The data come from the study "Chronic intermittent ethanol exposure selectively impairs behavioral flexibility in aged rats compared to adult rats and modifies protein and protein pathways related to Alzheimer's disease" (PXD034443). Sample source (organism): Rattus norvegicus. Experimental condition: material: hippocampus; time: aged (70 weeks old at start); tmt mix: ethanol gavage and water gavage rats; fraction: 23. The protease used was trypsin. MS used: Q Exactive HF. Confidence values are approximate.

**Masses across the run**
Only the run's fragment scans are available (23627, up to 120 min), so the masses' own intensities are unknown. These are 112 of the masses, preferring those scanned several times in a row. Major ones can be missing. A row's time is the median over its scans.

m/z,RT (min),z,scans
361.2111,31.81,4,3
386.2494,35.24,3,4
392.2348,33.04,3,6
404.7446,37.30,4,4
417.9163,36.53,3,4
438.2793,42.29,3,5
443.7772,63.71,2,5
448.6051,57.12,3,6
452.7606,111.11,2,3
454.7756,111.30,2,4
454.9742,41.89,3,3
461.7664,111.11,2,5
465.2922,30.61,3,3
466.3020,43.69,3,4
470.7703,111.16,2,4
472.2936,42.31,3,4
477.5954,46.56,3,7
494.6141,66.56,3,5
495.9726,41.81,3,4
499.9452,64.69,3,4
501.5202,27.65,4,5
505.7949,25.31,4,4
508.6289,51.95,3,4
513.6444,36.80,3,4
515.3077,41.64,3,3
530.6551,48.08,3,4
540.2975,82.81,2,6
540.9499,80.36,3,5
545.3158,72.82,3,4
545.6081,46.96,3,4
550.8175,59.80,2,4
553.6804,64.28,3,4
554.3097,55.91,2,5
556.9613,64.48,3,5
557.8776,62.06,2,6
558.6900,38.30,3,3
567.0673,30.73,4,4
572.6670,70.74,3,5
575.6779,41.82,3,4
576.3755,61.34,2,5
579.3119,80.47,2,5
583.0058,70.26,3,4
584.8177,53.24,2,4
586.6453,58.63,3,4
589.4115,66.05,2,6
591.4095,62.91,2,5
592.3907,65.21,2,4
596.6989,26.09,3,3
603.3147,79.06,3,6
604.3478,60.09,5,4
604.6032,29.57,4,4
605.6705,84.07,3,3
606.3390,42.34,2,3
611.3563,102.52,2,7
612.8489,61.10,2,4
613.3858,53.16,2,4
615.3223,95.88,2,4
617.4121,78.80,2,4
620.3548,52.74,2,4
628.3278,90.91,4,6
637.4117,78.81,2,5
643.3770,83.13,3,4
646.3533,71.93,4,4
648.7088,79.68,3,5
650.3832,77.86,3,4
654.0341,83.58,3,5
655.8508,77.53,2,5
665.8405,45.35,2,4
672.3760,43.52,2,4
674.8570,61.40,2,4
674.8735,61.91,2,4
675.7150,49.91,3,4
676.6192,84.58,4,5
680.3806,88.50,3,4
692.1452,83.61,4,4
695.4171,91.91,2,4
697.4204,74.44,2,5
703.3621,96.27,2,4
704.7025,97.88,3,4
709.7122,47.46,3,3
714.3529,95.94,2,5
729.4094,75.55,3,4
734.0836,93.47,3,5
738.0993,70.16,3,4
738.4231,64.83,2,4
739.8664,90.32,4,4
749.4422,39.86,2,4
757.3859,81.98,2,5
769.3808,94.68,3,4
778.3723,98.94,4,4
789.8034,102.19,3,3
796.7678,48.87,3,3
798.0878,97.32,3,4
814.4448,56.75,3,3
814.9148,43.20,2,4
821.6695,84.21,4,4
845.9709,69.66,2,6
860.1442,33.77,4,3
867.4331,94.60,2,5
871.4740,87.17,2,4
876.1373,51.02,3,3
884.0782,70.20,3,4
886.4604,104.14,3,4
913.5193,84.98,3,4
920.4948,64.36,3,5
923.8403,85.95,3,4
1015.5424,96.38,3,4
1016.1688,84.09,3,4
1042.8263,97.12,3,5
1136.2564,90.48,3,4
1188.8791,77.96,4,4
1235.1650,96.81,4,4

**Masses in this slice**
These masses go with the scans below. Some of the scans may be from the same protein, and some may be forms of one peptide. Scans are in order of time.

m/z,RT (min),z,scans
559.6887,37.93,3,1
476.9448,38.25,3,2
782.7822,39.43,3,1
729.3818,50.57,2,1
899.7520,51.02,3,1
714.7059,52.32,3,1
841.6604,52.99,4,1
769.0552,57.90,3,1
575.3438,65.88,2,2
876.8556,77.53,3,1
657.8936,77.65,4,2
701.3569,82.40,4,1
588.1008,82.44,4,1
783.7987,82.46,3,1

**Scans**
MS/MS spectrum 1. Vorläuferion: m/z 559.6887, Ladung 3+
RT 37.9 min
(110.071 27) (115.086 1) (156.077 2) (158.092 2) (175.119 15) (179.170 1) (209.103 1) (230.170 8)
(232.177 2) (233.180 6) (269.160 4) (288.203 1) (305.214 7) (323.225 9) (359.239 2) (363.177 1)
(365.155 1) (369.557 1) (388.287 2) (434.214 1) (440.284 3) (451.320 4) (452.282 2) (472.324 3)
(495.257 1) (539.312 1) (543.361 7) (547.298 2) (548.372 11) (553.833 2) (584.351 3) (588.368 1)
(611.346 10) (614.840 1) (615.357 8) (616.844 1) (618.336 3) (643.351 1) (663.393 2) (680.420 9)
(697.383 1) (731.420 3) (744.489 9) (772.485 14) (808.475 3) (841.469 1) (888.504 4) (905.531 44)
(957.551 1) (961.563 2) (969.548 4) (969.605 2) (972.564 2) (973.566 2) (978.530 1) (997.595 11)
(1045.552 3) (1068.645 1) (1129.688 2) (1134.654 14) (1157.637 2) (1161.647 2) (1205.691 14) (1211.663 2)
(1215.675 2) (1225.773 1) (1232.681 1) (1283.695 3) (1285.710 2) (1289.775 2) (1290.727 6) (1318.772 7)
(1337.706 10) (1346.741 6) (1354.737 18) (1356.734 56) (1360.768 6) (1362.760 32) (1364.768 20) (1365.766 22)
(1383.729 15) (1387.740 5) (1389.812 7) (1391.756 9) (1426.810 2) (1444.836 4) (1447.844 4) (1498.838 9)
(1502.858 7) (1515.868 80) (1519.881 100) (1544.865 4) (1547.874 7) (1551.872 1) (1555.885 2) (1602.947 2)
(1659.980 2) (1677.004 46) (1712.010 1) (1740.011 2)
Leading candidate: [TMTpro]-FSGTK[TMTpro]PK[TMTpro]
Match probability: 0.90
Other candidates: none close
Source protein: 2-hydroxyacylsphingosine 1-beta-galactosyltransferase (Ugt8, Q09426)
Marked peaks: y1 = 451.320, y2 = 548.372, y6 = 1225.773, b1 = 452.282, b2 = 539.312, b4 = 697.383, b5 = 1129.688, tag ion = 305.214

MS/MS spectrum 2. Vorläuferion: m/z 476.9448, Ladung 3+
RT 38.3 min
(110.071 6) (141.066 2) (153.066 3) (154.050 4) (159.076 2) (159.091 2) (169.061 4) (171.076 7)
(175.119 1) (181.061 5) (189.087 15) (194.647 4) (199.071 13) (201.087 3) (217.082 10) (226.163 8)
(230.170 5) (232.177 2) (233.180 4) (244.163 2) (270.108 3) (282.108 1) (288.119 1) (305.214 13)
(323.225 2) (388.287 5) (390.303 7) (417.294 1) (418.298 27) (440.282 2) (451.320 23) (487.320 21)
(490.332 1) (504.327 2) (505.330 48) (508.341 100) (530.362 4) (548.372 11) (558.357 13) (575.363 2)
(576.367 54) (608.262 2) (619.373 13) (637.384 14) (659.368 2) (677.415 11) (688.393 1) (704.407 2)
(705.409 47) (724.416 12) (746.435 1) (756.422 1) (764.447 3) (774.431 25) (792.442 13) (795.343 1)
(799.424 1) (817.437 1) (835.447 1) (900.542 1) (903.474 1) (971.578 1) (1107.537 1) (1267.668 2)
Leading candidate: [TMTpro]-LSAESEGK[TMTpro]
Match probability: 0.99
Other candidates: none close
Source protein: ATP-binding cassette, subfamily A (ABC1), member 8a (Abca8a, D3ZCF8)
Marked peaks: y1 = 451.320, y1^2 = 226.163, y2 = 508.341, y3 = 637.384, y4 = 724.416, b1 = 418.298, b2 = 505.330, b3 = 576.367, b4 = 705.409, b5 = 792.442, y2-H2O = 490.332, y3-H2O = 619.373, y5-H2O = 835.447, b2-H2O = 487.320, b3-H2O = 558.357, b5-H2O = 774.431, b6-H2O = 903.474, a1 = 390.303, a3 = 548.372, a4 = 677.415, a5 = 764.447, int. SA-H2O = 141.066, int. SA = 159.076, int. ES-CO = 189.087, int. ES-H2O = 199.071, int. AE = 201.087, int. ES = 217.082, int. SAE-H2O = 270.108, int. SAE = 288.119, tag ion = 305.214

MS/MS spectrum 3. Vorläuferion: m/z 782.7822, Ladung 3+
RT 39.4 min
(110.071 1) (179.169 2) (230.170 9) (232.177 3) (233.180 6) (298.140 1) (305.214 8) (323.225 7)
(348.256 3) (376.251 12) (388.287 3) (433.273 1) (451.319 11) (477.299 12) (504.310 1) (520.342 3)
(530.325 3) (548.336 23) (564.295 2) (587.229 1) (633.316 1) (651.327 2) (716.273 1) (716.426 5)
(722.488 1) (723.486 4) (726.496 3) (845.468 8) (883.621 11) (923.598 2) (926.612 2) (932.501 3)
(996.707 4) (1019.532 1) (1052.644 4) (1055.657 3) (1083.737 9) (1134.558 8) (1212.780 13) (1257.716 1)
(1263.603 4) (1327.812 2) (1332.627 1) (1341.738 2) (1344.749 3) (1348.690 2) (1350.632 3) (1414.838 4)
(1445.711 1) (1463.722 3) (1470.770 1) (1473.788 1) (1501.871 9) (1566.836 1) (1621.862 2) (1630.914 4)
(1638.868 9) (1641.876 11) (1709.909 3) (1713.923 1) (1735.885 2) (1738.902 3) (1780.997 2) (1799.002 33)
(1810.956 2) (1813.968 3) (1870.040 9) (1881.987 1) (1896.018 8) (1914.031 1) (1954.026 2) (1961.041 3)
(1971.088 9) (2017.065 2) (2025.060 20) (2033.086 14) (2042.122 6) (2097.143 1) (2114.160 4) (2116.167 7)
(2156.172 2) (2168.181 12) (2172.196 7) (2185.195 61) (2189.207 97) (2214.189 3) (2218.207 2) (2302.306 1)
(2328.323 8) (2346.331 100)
Leading candidate: [TMTpro]-ATAPAESSDESIK[TMTpro]K[TMTpro]
Match probability: 0.99
Other candidates: none close
Source protein: Kalirin (Kalrn, P97924)
Marked peaks: y1 = 451.319, y2 = 883.621, y3 = 996.707, y4 = 1083.737, y5 = 1212.780, y6 = 1327.812, y7 = 1414.838, y8 = 1501.871, y9 = 1630.914, y11 = 1799.002, y12 = 1870.040, y13 = 1971.088, b1 = 376.251, b2 = 477.299, b3 = 548.336, b5 = 716.426, b6 = 845.468, b7 = 932.501, b8 = 1019.532, b9 = 1134.558, b10 = 1263.603, b11 = 1350.632, b12 = 1463.722, b13 = 1896.018, y11-H2O = 1780.997, b3-H2O = 530.325, b11-H2O = 1332.627, b12-H2O = 1445.711, a1 = 348.256, a3 = 520.342, precursor = 2346.331, int. PAE = 298.140, int. PAESSD = 587.229, tag ion = 305.214

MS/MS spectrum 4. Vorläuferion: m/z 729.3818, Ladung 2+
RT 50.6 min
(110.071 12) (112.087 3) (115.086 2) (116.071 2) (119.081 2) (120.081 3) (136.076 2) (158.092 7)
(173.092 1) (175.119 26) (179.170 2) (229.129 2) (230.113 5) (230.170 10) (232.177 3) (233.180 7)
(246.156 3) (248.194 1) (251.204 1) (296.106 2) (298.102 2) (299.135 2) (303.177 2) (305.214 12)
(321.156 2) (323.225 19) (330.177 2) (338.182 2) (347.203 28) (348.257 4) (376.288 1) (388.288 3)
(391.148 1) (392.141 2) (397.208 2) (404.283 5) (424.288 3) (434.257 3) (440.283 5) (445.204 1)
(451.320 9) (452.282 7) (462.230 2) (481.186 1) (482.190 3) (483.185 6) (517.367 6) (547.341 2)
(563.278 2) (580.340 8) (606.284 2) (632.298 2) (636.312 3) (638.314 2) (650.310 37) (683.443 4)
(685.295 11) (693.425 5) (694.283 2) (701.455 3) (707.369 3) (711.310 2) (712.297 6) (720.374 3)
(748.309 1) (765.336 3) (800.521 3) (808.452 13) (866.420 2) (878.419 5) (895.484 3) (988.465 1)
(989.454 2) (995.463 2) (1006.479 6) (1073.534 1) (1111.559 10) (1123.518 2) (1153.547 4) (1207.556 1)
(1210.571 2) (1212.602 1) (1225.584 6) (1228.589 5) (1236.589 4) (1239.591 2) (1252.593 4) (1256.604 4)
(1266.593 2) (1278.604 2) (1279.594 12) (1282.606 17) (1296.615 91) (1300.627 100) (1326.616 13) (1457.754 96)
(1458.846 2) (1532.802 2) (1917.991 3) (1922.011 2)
Leading candidate: [TMTpro]-FQLDSTDTAR
Match probability: 0.99
Other candidates: none close
Source protein: Cytosolic iron-sulfur assembly component 3 (Ciao3, Q5BK18)
Marked peaks: y1 = 175.119, y2 = 246.156, y3 = 347.203, y4 = 462.230, y5 = 563.278, y6 = 650.310, y7 = 765.336, y8 = 878.419, y9 = 1006.479, b1 = 452.282, b2 = 580.340, b3 = 693.425, b4 = 808.452, b5 = 895.484, b7 = 1111.559, b8 = 1212.602, y1-NH3 = 158.092, y2-NH3 = 229.129, y3-NH3 = 330.177, y4-NH3 = 445.204, y6-H2O = 632.298, y7-NH3 = 748.309, y9-H2O = 988.465, y9-NH3 = 989.454, a1 = 424.288, precursor-H2O^2 = 720.374, precursor = 1457.754, R-NH3 immonium = 112.087, F immonium = 120.081, tag ion = 305.214

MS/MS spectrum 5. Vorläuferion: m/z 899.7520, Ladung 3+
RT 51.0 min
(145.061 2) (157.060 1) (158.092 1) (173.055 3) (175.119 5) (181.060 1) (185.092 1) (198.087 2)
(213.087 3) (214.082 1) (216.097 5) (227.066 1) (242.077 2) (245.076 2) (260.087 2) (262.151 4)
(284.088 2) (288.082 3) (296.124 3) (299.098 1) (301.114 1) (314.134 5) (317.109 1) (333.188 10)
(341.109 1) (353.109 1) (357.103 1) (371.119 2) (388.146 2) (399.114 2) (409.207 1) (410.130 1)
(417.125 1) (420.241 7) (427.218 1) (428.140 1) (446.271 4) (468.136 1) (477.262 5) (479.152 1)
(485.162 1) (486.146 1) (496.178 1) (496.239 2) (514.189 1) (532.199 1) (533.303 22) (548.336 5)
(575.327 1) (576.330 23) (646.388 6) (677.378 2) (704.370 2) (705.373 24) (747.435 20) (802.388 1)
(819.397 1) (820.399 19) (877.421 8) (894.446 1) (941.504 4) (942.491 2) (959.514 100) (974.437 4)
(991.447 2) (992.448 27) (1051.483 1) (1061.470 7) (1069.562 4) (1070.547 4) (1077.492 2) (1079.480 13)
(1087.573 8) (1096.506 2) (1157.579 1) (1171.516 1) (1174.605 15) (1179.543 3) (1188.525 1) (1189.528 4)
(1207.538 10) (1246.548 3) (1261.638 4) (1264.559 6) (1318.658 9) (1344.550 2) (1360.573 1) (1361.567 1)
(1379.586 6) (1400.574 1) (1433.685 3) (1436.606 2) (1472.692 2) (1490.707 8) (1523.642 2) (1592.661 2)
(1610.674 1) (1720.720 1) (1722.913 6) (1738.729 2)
Leading candidate: [TMTpro]-DGVEDGDSQGDGSSQPDTISIASR
Match probability: 0.99
Other candidates: none close
Source protein: Kalirin (Kalrn, P97924)
Marked peaks: y1 = 175.119, y2 = 262.151, y3 = 333.188, y4 = 446.271, y5 = 533.303, y6 = 646.388, y7 = 747.435, y9 = 959.514, y10 = 1087.573, y11 = 1174.605, y12 = 1261.638, y13 = 1318.658, y14 = 1433.685, y15 = 1490.707, y21^2 = 1061.470, b1 = 420.241, b2 = 477.262, b3 = 576.330, b4 = 705.373, b5 = 820.399, b6 = 877.421, b7 = 992.448, b8 = 1079.480, b9 = 1207.538, b10 = 1264.559, b11 = 1379.586, b12 = 1436.606, b13 = 1523.642, b14 = 1610.674, b15 = 1738.729, y1-NH3 = 158.092, y9-H2O = 941.504, y9-NH3 = 942.491, y10-H2O = 1069.562, y10-NH3 = 1070.547, y11-NH3 = 1157.579, y15-H2O = 1472.692, b5-H2O = 802.388, b7-H2O = 974.437, b9-H2O = 1189.528, b10-H2O = 1246.548, b11-H2O = 1361.567, b14-H2O = 1592.661, b15-H2O = 1720.720, a3 = 548.336, a4 = 677.378, a8 = 1051.483, a9 = 1179.543, int. GS = 145.061, int. DG = 173.055, int. PD-CO = 185.092, int. SQ-H2O = 198.087, int. PD = 213.087, int. SQ = 216.097, int. ED-H2O = 227.066, int. GDS-H2O = 242.077, int. ED = 245.076, int. GDS = 260.087, int. DGD = 288.082, int. PDT-H2O = 296.124, int. QGD = 301.114, int. PDT = 314.134, int. GDGS = 317.109, int. GDSQ = 388.146, int. EDGD = 417.125, int. PDTI = 427.218

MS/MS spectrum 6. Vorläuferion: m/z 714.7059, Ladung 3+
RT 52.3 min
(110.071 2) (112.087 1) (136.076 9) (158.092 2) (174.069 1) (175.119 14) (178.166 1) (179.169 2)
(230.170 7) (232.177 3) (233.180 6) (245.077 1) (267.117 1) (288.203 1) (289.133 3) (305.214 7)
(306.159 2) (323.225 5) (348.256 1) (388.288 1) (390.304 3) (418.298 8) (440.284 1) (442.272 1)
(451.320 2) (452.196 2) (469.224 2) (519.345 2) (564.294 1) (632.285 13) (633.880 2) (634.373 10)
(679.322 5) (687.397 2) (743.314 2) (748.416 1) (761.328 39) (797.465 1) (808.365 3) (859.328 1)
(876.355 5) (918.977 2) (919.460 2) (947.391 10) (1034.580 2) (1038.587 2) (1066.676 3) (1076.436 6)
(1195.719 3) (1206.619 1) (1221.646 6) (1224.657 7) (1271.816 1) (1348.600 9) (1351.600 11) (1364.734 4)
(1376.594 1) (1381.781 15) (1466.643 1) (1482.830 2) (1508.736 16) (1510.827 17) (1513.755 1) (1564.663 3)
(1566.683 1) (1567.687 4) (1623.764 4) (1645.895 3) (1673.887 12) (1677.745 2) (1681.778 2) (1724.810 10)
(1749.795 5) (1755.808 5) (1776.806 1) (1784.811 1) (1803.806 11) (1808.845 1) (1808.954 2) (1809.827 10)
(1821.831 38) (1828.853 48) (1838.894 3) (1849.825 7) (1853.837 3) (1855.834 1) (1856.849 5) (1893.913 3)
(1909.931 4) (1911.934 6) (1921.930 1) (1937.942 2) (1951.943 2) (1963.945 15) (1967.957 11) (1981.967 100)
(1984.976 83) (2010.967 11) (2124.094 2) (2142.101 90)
Leading candidate: [TMTpro]-LTDK[TMTpro]EADEYYMR
Match probability: 0.99
Other candidates: none close
Source protein: Shisa family member 6 (Shisa6, A0A8I6AEE6)
Marked peaks: y1 = 175.119, y2 = 306.159, y3 = 469.224, y4 = 632.285, y5 = 761.328, y6 = 876.355, y7 = 947.391, y8 = 1076.436, y9 = 1508.736, y10 = 1623.764, y11 = 1724.810, b1 = 418.298, b2 = 519.345, b3 = 634.373, b4 = 1066.676, b5 = 1195.719, b6^2 = 633.880, b7 = 1381.781, b8 = 1510.827, b9 = 1673.887, b10^2 = 918.977, y1-NH3 = 158.092, y2-NH3 = 289.133, y3-NH3 = 452.196, y5-H2O = 743.314, y6-NH3 = 859.328, a1 = 390.304, a8 = 1482.830, a9 = 1645.895, precursor = 2142.101, int. DK[TMTpro]EA = 748.416, R-NH3 immonium = 112.087, Y immonium = 136.076, tag ion = 305.214

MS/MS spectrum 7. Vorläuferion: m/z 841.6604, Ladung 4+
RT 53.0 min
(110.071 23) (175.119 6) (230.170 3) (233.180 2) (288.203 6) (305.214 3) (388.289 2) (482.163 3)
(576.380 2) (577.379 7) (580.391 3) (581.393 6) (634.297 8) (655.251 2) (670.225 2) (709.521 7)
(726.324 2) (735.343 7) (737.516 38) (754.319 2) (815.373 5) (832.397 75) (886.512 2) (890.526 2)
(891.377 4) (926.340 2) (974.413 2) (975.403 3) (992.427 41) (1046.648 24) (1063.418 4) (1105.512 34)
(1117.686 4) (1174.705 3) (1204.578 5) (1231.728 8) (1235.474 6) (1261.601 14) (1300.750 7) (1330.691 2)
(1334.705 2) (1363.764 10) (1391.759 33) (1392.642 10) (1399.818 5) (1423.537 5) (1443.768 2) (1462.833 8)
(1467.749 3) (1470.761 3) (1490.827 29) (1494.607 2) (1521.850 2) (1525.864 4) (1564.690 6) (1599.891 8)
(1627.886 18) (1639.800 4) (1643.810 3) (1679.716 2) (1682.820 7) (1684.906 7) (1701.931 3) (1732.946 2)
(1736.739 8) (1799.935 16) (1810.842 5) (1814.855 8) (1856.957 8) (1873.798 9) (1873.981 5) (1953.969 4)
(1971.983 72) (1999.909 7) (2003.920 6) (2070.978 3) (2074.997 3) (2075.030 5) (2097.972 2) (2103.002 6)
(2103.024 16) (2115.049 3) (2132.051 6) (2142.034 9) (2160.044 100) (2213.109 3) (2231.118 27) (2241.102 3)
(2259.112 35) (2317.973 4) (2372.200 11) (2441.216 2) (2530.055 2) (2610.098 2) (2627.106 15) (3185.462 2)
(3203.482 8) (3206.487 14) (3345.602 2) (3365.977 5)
Leading candidate: [TMTpro]-K[TMTpro]PPDAGGC[Carbamidomethyl]VHGDGDMGVLC[Carbamidomethyl]PTGC[Carbamidomethyl]ELR
Match probability: 0.99
Other candidates: none close
Source protein: Fibrinogen beta chain (Fgb, P14480)
Marked peaks: y1 = 175.119, y2 = 288.203, y5 = 634.297, y6 = 735.343, y7 = 832.397, y8 = 992.427, y9 = 1105.512, y10 = 1204.578, y11 = 1261.601, y12 = 1392.642, y14 = 1564.690, y15 = 1679.716, y16 = 1736.739, y17 = 1873.798, y22 = 2317.973, y24 = 2530.055, y25 = 2627.106, b1 = 737.516, b4 = 1046.648, b5 = 1117.686, b6 = 1174.705, b7 = 1231.728, b8 = 1391.759, b9 = 1490.827, b10 = 1627.886, b11 = 1684.906, b12 = 1799.935, b13 = 1856.957, b14 = 1971.983, b15 = 2103.024, b16 = 2160.044, b17 = 2259.112, b18 = 2372.200, y7-NH3 = 815.373, y8-H2O = 974.413, y8-NH3 = 975.403, y25-NH3 = 2610.098, b14-H2O = 1953.969, b16-H2O = 2142.034, b17-H2O = 2241.102, a1 = 709.521, a8 = 1363.764, a9 = 1462.833, a10 = 1599.891, a15 = 2075.030, a16 = 2132.051, a17 = 2231.118, H immonium = 110.071, tag ion = 305.214

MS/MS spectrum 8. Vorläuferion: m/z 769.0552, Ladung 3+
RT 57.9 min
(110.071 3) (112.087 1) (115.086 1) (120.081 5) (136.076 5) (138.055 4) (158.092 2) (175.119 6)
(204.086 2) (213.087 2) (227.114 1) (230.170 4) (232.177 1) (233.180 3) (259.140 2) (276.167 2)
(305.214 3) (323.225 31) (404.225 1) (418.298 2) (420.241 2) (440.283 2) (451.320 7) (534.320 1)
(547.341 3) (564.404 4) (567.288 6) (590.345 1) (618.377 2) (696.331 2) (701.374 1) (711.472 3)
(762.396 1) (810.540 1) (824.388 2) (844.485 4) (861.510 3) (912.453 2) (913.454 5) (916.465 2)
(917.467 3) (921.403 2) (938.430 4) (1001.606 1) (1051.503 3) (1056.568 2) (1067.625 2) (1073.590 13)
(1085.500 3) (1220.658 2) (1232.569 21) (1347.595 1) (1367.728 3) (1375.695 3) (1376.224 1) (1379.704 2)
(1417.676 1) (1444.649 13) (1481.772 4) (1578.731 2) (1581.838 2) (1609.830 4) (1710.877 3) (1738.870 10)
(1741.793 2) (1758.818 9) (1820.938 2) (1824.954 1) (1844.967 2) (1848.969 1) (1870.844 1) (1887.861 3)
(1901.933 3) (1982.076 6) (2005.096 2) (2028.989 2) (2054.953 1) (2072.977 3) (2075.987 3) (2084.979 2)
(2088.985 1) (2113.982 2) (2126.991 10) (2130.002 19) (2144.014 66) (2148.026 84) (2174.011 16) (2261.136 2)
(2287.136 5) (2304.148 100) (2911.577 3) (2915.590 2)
Leading candidate: [TMTpro]-LEASRPDFFNQEYQTR
Match probability: 0.99
Other candidates: none close
Source protein: Cytosolic iron-sulfur assembly component 3 (Ciao3, Q5BK18)
Marked peaks: y1 = 175.119, y2 = 276.167, y3 = 404.225, y4 = 567.288, y5 = 696.331, y6 = 824.388, y7 = 938.430, y8 = 1085.500, y9 = 1232.569, y10 = 1347.595, y11 = 1444.649, y14 = 1758.818, y15 = 1887.861, b1 = 418.298, b2 = 547.341, b3 = 618.377, b5 = 861.510, b7 = 1073.590, b8 = 1220.658, b9 = 1367.728, b10 = 1481.772, b11 = 1609.830, b12 = 1738.870, b13 = 1901.933, y1-NH3 = 158.092, y2-NH3 = 259.140, y7-NH3 = 921.403, y14-NH3 = 1741.793, y15-NH3 = 1870.844, b5-NH3 = 844.485, b7-NH3 = 1056.568, a11 = 1581.838, a12 = 1710.877, R-NH3 immonium = 112.087, F immonium = 120.081, Y immonium = 136.076, tag ion = 305.214

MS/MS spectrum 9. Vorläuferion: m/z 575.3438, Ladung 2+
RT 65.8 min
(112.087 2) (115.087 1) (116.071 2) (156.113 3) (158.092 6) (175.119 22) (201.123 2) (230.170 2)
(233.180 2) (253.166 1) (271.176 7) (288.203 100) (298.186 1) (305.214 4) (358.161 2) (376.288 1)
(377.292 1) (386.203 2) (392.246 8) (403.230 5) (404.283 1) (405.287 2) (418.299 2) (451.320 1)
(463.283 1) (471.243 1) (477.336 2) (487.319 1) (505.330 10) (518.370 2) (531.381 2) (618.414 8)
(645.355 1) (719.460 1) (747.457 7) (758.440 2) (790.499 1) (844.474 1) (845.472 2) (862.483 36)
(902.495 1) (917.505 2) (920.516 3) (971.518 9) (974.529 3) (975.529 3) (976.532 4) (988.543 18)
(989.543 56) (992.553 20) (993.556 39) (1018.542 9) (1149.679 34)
Leading candidate: [TMTpro]-SILEDLR
Match probability: 0.60
Other candidates: [TMTpro]-SLLEDIR - 0.35; [TMTpro]-SIIEDLR - 0.05
The sequence fits with Ile and with Leu.
Source protein: Fibrinogen beta chain (Fgb, P14480) (or a close relative)
Marked peaks (top candidate): y1 = 175.119, y2 = 288.203, y3 = 403.230, y5 = 645.355, y6 = 758.440, b1 = 392.246, b2 = 505.330, b3 = 618.414, b4 = 747.457, b5 = 862.483, y1-NH3 = 158.092, y2-NH3 = 271.176, y3-NH3 = 386.203, b2-H2O = 487.319, b5-H2O = 844.474, a2 = 477.336, a4 = 719.460, precursor = 1149.679, int. LED = 358.161, int. ILED = 471.243, R-NH3 immonium = 112.087, tag ion = 305.214

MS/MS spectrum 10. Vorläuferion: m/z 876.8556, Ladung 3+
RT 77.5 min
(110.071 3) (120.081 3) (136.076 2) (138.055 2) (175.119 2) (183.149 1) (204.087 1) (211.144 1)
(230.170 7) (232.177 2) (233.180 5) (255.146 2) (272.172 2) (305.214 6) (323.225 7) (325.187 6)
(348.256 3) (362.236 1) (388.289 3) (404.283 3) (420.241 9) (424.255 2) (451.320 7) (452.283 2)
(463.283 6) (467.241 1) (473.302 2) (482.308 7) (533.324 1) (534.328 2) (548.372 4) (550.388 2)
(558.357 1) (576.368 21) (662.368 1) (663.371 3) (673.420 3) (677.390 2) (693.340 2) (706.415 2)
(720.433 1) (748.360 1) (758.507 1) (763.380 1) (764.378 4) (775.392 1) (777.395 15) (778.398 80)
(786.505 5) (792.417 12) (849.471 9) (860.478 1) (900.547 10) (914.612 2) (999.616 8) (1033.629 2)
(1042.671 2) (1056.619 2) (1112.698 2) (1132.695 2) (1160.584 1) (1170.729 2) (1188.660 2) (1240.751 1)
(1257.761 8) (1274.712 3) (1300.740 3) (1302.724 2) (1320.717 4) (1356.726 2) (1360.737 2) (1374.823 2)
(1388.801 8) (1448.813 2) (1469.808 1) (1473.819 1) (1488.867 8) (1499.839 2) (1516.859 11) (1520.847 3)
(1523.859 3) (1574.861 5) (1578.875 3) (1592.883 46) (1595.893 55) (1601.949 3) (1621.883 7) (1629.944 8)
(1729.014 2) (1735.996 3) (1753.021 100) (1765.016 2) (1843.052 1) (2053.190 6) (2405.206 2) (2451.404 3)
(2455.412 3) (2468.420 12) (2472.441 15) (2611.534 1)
Leading candidate: [TMTpro]-GTLPLNVIQMSQQK[TMTpro]PLPR
Match probability: 0.99
Other candidates: none close
Source protein: Shisa family member 6 (Shisa6, A0A8I6AEE6)
Marked peaks: y1 = 175.119, y2 = 272.172, y4 = 482.308, y5 = 914.612, y6 = 1042.671, y7 = 1170.729, y8 = 1257.761, y9 = 1388.801, y10 = 1516.859, y11 = 1629.944, y12 = 1729.014, y13 = 1843.052, y15 = 2053.190, b1 = 362.236, b2 = 463.283, b3 = 576.368, b4 = 673.420, b5 = 786.505, b6 = 900.547, b7 = 999.616, b8 = 1112.698, b9 = 1240.751, y2-NH3 = 255.146, y10-NH3 = 1499.839, b3-H2O = 558.357, a3 = 548.372, a5 = 758.507, tag ion = 305.214

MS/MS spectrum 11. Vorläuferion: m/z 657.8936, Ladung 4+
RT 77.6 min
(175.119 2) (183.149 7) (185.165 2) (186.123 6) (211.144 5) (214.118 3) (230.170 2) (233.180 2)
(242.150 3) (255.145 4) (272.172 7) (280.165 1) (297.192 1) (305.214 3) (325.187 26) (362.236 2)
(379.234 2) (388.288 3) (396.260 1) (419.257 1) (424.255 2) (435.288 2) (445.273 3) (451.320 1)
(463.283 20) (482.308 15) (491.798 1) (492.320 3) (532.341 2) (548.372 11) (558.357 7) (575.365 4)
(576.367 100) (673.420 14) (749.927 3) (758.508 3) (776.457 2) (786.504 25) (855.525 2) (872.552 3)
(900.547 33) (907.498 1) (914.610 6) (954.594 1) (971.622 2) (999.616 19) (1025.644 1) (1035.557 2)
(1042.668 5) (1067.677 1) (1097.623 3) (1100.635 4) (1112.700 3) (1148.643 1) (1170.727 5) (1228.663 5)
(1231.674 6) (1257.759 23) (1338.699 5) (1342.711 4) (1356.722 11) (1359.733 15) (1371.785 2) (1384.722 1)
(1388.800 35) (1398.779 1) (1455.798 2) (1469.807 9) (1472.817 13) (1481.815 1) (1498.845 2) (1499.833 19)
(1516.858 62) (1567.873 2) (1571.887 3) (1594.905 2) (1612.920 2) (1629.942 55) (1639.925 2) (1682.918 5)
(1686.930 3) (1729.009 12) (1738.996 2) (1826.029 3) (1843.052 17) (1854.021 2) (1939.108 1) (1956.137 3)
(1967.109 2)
Same neutral mass as scan 10, at another charge and at about the same time. Recurring here: scan 10's y6, y7, y8, y9, y10, y11, y12 and y13.
Leading candidate: [TMTpro]-GTLPLNVIQMSQQK[TMTpro]PLPR
Match probability: 0.99
Other candidates: none close
Source protein: Shisa family member 6 (Shisa6, A0A8I6AEE6)
Marked peaks: y1 = 175.119, y2 = 272.172, y4 = 482.308, y5 = 914.610, y6 = 1042.668, y7 = 1170.727, y8 = 1257.759, y9 = 1388.800, y10 = 1516.858, y11 = 1629.942, y12 = 1729.009, y13 = 1843.052, y14 = 1956.137, b1 = 362.236, b2 = 463.283, b3 = 576.367, b4 = 673.420, b5 = 786.504, b6 = 900.547, b7 = 999.616, b8 = 1112.700, y2-NH3 = 255.145, y6-NH3 = 1025.644, y10-H2O = 1498.845, y10-NH3 = 1499.833, y10-H2O^2 = 749.927, y11-NH3 = 1612.920, y13-NH3 = 1826.029, y14-NH3 = 1939.108, b2-H2O = 445.273, b3-H2O = 558.357, a2 = 435.288, a3 = 548.372, a5 = 758.508, a6 = 872.552, a7 = 971.622, int. LP-CO = 183.149, int. NV-CO = 186.123, int. LP = 211.144, int. NV = 214.118, int. IQ = 242.150, int. PLN = 325.187, int. PLNV = 424.255, int. SQQK[TMTpro] = 776.457, tag ion = 305.214

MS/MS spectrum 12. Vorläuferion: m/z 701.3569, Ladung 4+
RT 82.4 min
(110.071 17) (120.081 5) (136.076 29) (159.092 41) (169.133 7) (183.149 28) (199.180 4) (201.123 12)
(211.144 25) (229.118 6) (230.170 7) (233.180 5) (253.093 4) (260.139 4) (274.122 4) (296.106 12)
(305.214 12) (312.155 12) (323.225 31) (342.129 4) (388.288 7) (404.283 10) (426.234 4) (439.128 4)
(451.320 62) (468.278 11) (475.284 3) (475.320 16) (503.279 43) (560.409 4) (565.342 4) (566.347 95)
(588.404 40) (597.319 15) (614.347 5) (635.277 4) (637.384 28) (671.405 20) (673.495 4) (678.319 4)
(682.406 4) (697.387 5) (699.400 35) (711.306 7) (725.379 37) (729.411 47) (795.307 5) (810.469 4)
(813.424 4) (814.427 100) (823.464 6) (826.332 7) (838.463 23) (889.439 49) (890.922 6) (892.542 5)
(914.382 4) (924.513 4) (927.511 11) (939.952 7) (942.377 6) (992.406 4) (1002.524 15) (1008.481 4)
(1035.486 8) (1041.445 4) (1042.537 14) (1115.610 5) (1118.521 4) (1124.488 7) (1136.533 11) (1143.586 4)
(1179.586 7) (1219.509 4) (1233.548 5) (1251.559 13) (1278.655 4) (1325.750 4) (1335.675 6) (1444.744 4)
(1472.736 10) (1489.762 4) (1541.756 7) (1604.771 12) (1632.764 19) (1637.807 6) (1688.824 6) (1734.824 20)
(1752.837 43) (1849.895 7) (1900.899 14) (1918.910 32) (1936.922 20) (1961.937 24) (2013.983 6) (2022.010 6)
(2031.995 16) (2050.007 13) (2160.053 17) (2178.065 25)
Leading candidate: [TMTpro]-YEQLPEDVGHC[Carbamidomethyl]FVTWADK[TMTpro]
Match probability: 0.99
Other candidates: none close
Source protein: Kalirin (Kalrn, P97924) (or a close relative)
Marked peaks: y1 = 451.320, y2 = 566.347, y3 = 637.384, y4 = 823.464, y5 = 924.513, b1 = 468.278, b2 = 597.319, b3 = 725.379, b4 = 838.463, b7 = 1179.586, b8 = 1278.655, b9 = 1335.675, b10 = 1472.736, b11 = 1632.764, b13^2 = 939.952, y13-H2O = 1849.895, b14-H2O = 1961.937, a3 = 697.387, a4 = 810.469, a10 = 1444.744, a11 = 1604.771, int. PED = 342.129, int. PEDVGH = 635.277, H immonium = 110.071, F immonium = 120.081, Y immonium = 136.076, W immonium = 159.092, tag ion = 305.214

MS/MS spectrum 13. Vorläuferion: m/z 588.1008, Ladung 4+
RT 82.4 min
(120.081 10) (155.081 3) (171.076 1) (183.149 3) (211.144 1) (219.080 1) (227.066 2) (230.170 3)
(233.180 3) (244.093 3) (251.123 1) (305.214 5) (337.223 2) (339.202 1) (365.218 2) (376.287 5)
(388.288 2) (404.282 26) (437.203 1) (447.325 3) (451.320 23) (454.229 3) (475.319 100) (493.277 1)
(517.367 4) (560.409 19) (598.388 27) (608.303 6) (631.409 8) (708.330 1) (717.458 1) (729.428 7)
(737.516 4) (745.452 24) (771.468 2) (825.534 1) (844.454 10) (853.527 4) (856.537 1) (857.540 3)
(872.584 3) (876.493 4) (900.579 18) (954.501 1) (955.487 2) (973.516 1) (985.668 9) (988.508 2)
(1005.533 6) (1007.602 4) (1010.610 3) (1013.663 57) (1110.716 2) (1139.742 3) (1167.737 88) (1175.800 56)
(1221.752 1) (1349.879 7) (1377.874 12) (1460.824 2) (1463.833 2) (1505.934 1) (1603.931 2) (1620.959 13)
Leading candidate: [TMTpro]-K[TMTpro]YLPGPLQDMFK[TMTpro]
Match probability: 0.99
Other candidates: none close
Source protein: Complexin-2 (Cplx2, P84087) (or a close relative)
Marked peaks: y1 = 451.320, y2 = 598.388, y3 = 729.428, y3^2 = 365.218, y4 = 844.454, b1 = 737.516, b2 = 900.579, b3 = 1013.663, b4 = 1110.716, b5 = 1167.737, b7 = 1377.874, b8 = 1505.934, b9 = 1620.959, y5-H2O = 954.501, y5-NH3 = 955.487, b9-NH3 = 1603.931, a2 = 872.584, a3 = 985.668, a5 = 1139.742, a7 = 1349.879, int. PG = 155.081, int. LP-CO = 183.149, int. LP = 211.144, int. QD = 244.093, int. PLQ = 339.202, int. PLQD = 454.229, int. PGPLQ = 493.277, int. PGPLQD = 608.303, F immonium = 120.081, tag ion = 305.214

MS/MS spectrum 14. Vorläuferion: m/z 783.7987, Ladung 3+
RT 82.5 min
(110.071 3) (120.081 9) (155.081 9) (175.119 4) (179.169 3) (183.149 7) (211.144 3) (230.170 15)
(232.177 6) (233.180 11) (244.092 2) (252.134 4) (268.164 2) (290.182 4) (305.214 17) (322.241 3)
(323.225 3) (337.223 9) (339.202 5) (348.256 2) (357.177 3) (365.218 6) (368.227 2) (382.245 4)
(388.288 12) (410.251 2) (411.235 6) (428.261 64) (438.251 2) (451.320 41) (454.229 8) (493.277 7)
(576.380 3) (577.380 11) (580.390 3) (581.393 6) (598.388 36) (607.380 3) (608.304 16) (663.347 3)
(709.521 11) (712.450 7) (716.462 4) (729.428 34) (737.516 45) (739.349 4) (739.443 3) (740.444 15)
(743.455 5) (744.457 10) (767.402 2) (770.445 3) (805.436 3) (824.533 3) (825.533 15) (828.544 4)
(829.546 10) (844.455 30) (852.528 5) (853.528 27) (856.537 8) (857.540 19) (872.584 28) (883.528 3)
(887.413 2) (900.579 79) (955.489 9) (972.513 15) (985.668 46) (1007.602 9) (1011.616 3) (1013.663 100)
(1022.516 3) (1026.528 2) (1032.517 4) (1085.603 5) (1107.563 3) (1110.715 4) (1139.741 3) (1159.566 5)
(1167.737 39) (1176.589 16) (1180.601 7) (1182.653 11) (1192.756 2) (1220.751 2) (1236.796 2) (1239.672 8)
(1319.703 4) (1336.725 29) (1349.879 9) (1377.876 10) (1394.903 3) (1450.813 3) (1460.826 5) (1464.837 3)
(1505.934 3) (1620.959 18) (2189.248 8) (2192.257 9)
The same neutral mass as scan 13, at another charge and at about the same time. The peaks in common include scan 13's b7, b8, b9, y1, y2, y3, y3^2 and y4.
Leading candidate: [TMTpro]-K[TMTpro]YLPGPLQDMFK[TMTpro]
Match probability: 0.99
Other candidates: none close
Source protein: Complexin-2 (Cplx2, P84087) (or a close relative)
Marked peaks: y1 = 451.320, y2 = 598.388, y3 = 729.428, y3^2 = 365.218, y4 = 844.455, y5 = 972.513, y6 = 1085.603, y7 = 1182.653, y8 = 1239.672, y9 = 1336.725, b1 = 737.516, b2 = 900.579, b3 = 1013.663, b4 = 1110.715, b5 = 1167.737, b7 = 1377.876, b8 = 1505.934, b9 = 1620.959, y5-NH3 = 955.489, y9-NH3 = 1319.703, a1 = 709.521, a2 = 872.584, a3 = 985.668, a5 = 1139.741, a7 = 1349.879, int. PG = 155.081, int. LP-CO = 183.149, int. LP = 211.144, int. QD = 244.092, int. PGP = 252.134, int. LPG = 268.164, int. PLQ = 339.202, int. LQD = 357.177, int. PLQD = 454.229, int. PGPLQ = 493.277, int. PGPLQD = 608.304, F immonium = 120.081, tag ion = 305.214

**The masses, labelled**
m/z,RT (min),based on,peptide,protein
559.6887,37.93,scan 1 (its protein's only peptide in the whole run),[TMTpro]-FSGTK[TMTpro]PK[TMTpro],Ugt8 (rests on one peptide)
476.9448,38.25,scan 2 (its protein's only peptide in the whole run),[TMTpro]-LSAESEGK[TMTpro],Abca8a (rests on one peptide)
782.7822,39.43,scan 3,[TMTpro]-ATAPAESSDESIK[TMTpro]K[TMTpro],Kalrn
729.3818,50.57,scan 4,[TMTpro]-FQLDSTDTAR,Ciao3
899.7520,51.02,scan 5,[TMTpro]-DGVEDGDSQGDGSSQPDTISIASR,Kalrn
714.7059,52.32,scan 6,[TMTpro]-LTDK[TMTpro]EADEYYMR,Shisa6
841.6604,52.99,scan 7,[TMTpro]-K[TMTpro]PPDAGGC[Carbamidomethyl]VHGDGDMGVLC[Carbamidomethyl]PTGC[Carbamidomethyl]ELR,Fgb
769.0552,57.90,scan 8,[TMTpro]-LEASRPDFFNQEYQTR,Ciao3
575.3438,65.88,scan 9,[TMTpro]-SILEDLR (I or L uncertain),Fgb (or a close relative)
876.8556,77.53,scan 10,[TMTpro]-GTLPLNVIQMSQQK[TMTpro]PLPR,Shisa6
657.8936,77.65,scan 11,[TMTpro]-GTLPLNVIQMSQQK[TMTpro]PLPR,Shisa6
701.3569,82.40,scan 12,[TMTpro]-YEQLPEDVGHC[Carbamidomethyl]FVTWADK[TMTpro],Kalrn (or a close relative)
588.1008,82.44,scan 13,[TMTpro]-K[TMTpro]YLPGPLQDMFK[TMTpro],Cplx2 (or a close relative)
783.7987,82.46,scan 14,[TMTpro]-K[TMTpro]YLPGPLQDMFK[TMTpro],Cplx2 (or a close relative)

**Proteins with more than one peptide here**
- Scans 3, 5 and 12: 3 peptides of Kalirin (Kalrn, P97924). These scans cover residues 1324-1341, 1583-1606 and 2359-2372 of its 2959 residues. 1 of the peptides could also come from a close relative.
- Scans 4 and 8: 2 peptides of Cytosolic iron-sulfur assembly component 3 (Ciao3, Q5BK18). These scans cover residues 128-137 and 251-266 of its 476 residues.
- Scans 6, 10 and 11: 2 peptides of Shisa family member 6 (Shisa6, A0A8I6AEE6). These scans cover residues 370-381 and 392-409 of its 553 residues.
- Scans 7 and 9: 2 peptides of Fibrinogen beta chain (Fgb, P14480). These scans cover residues 76-101 and 188-194 of its 479 residues. 1 of the peptides could also come from a close relative.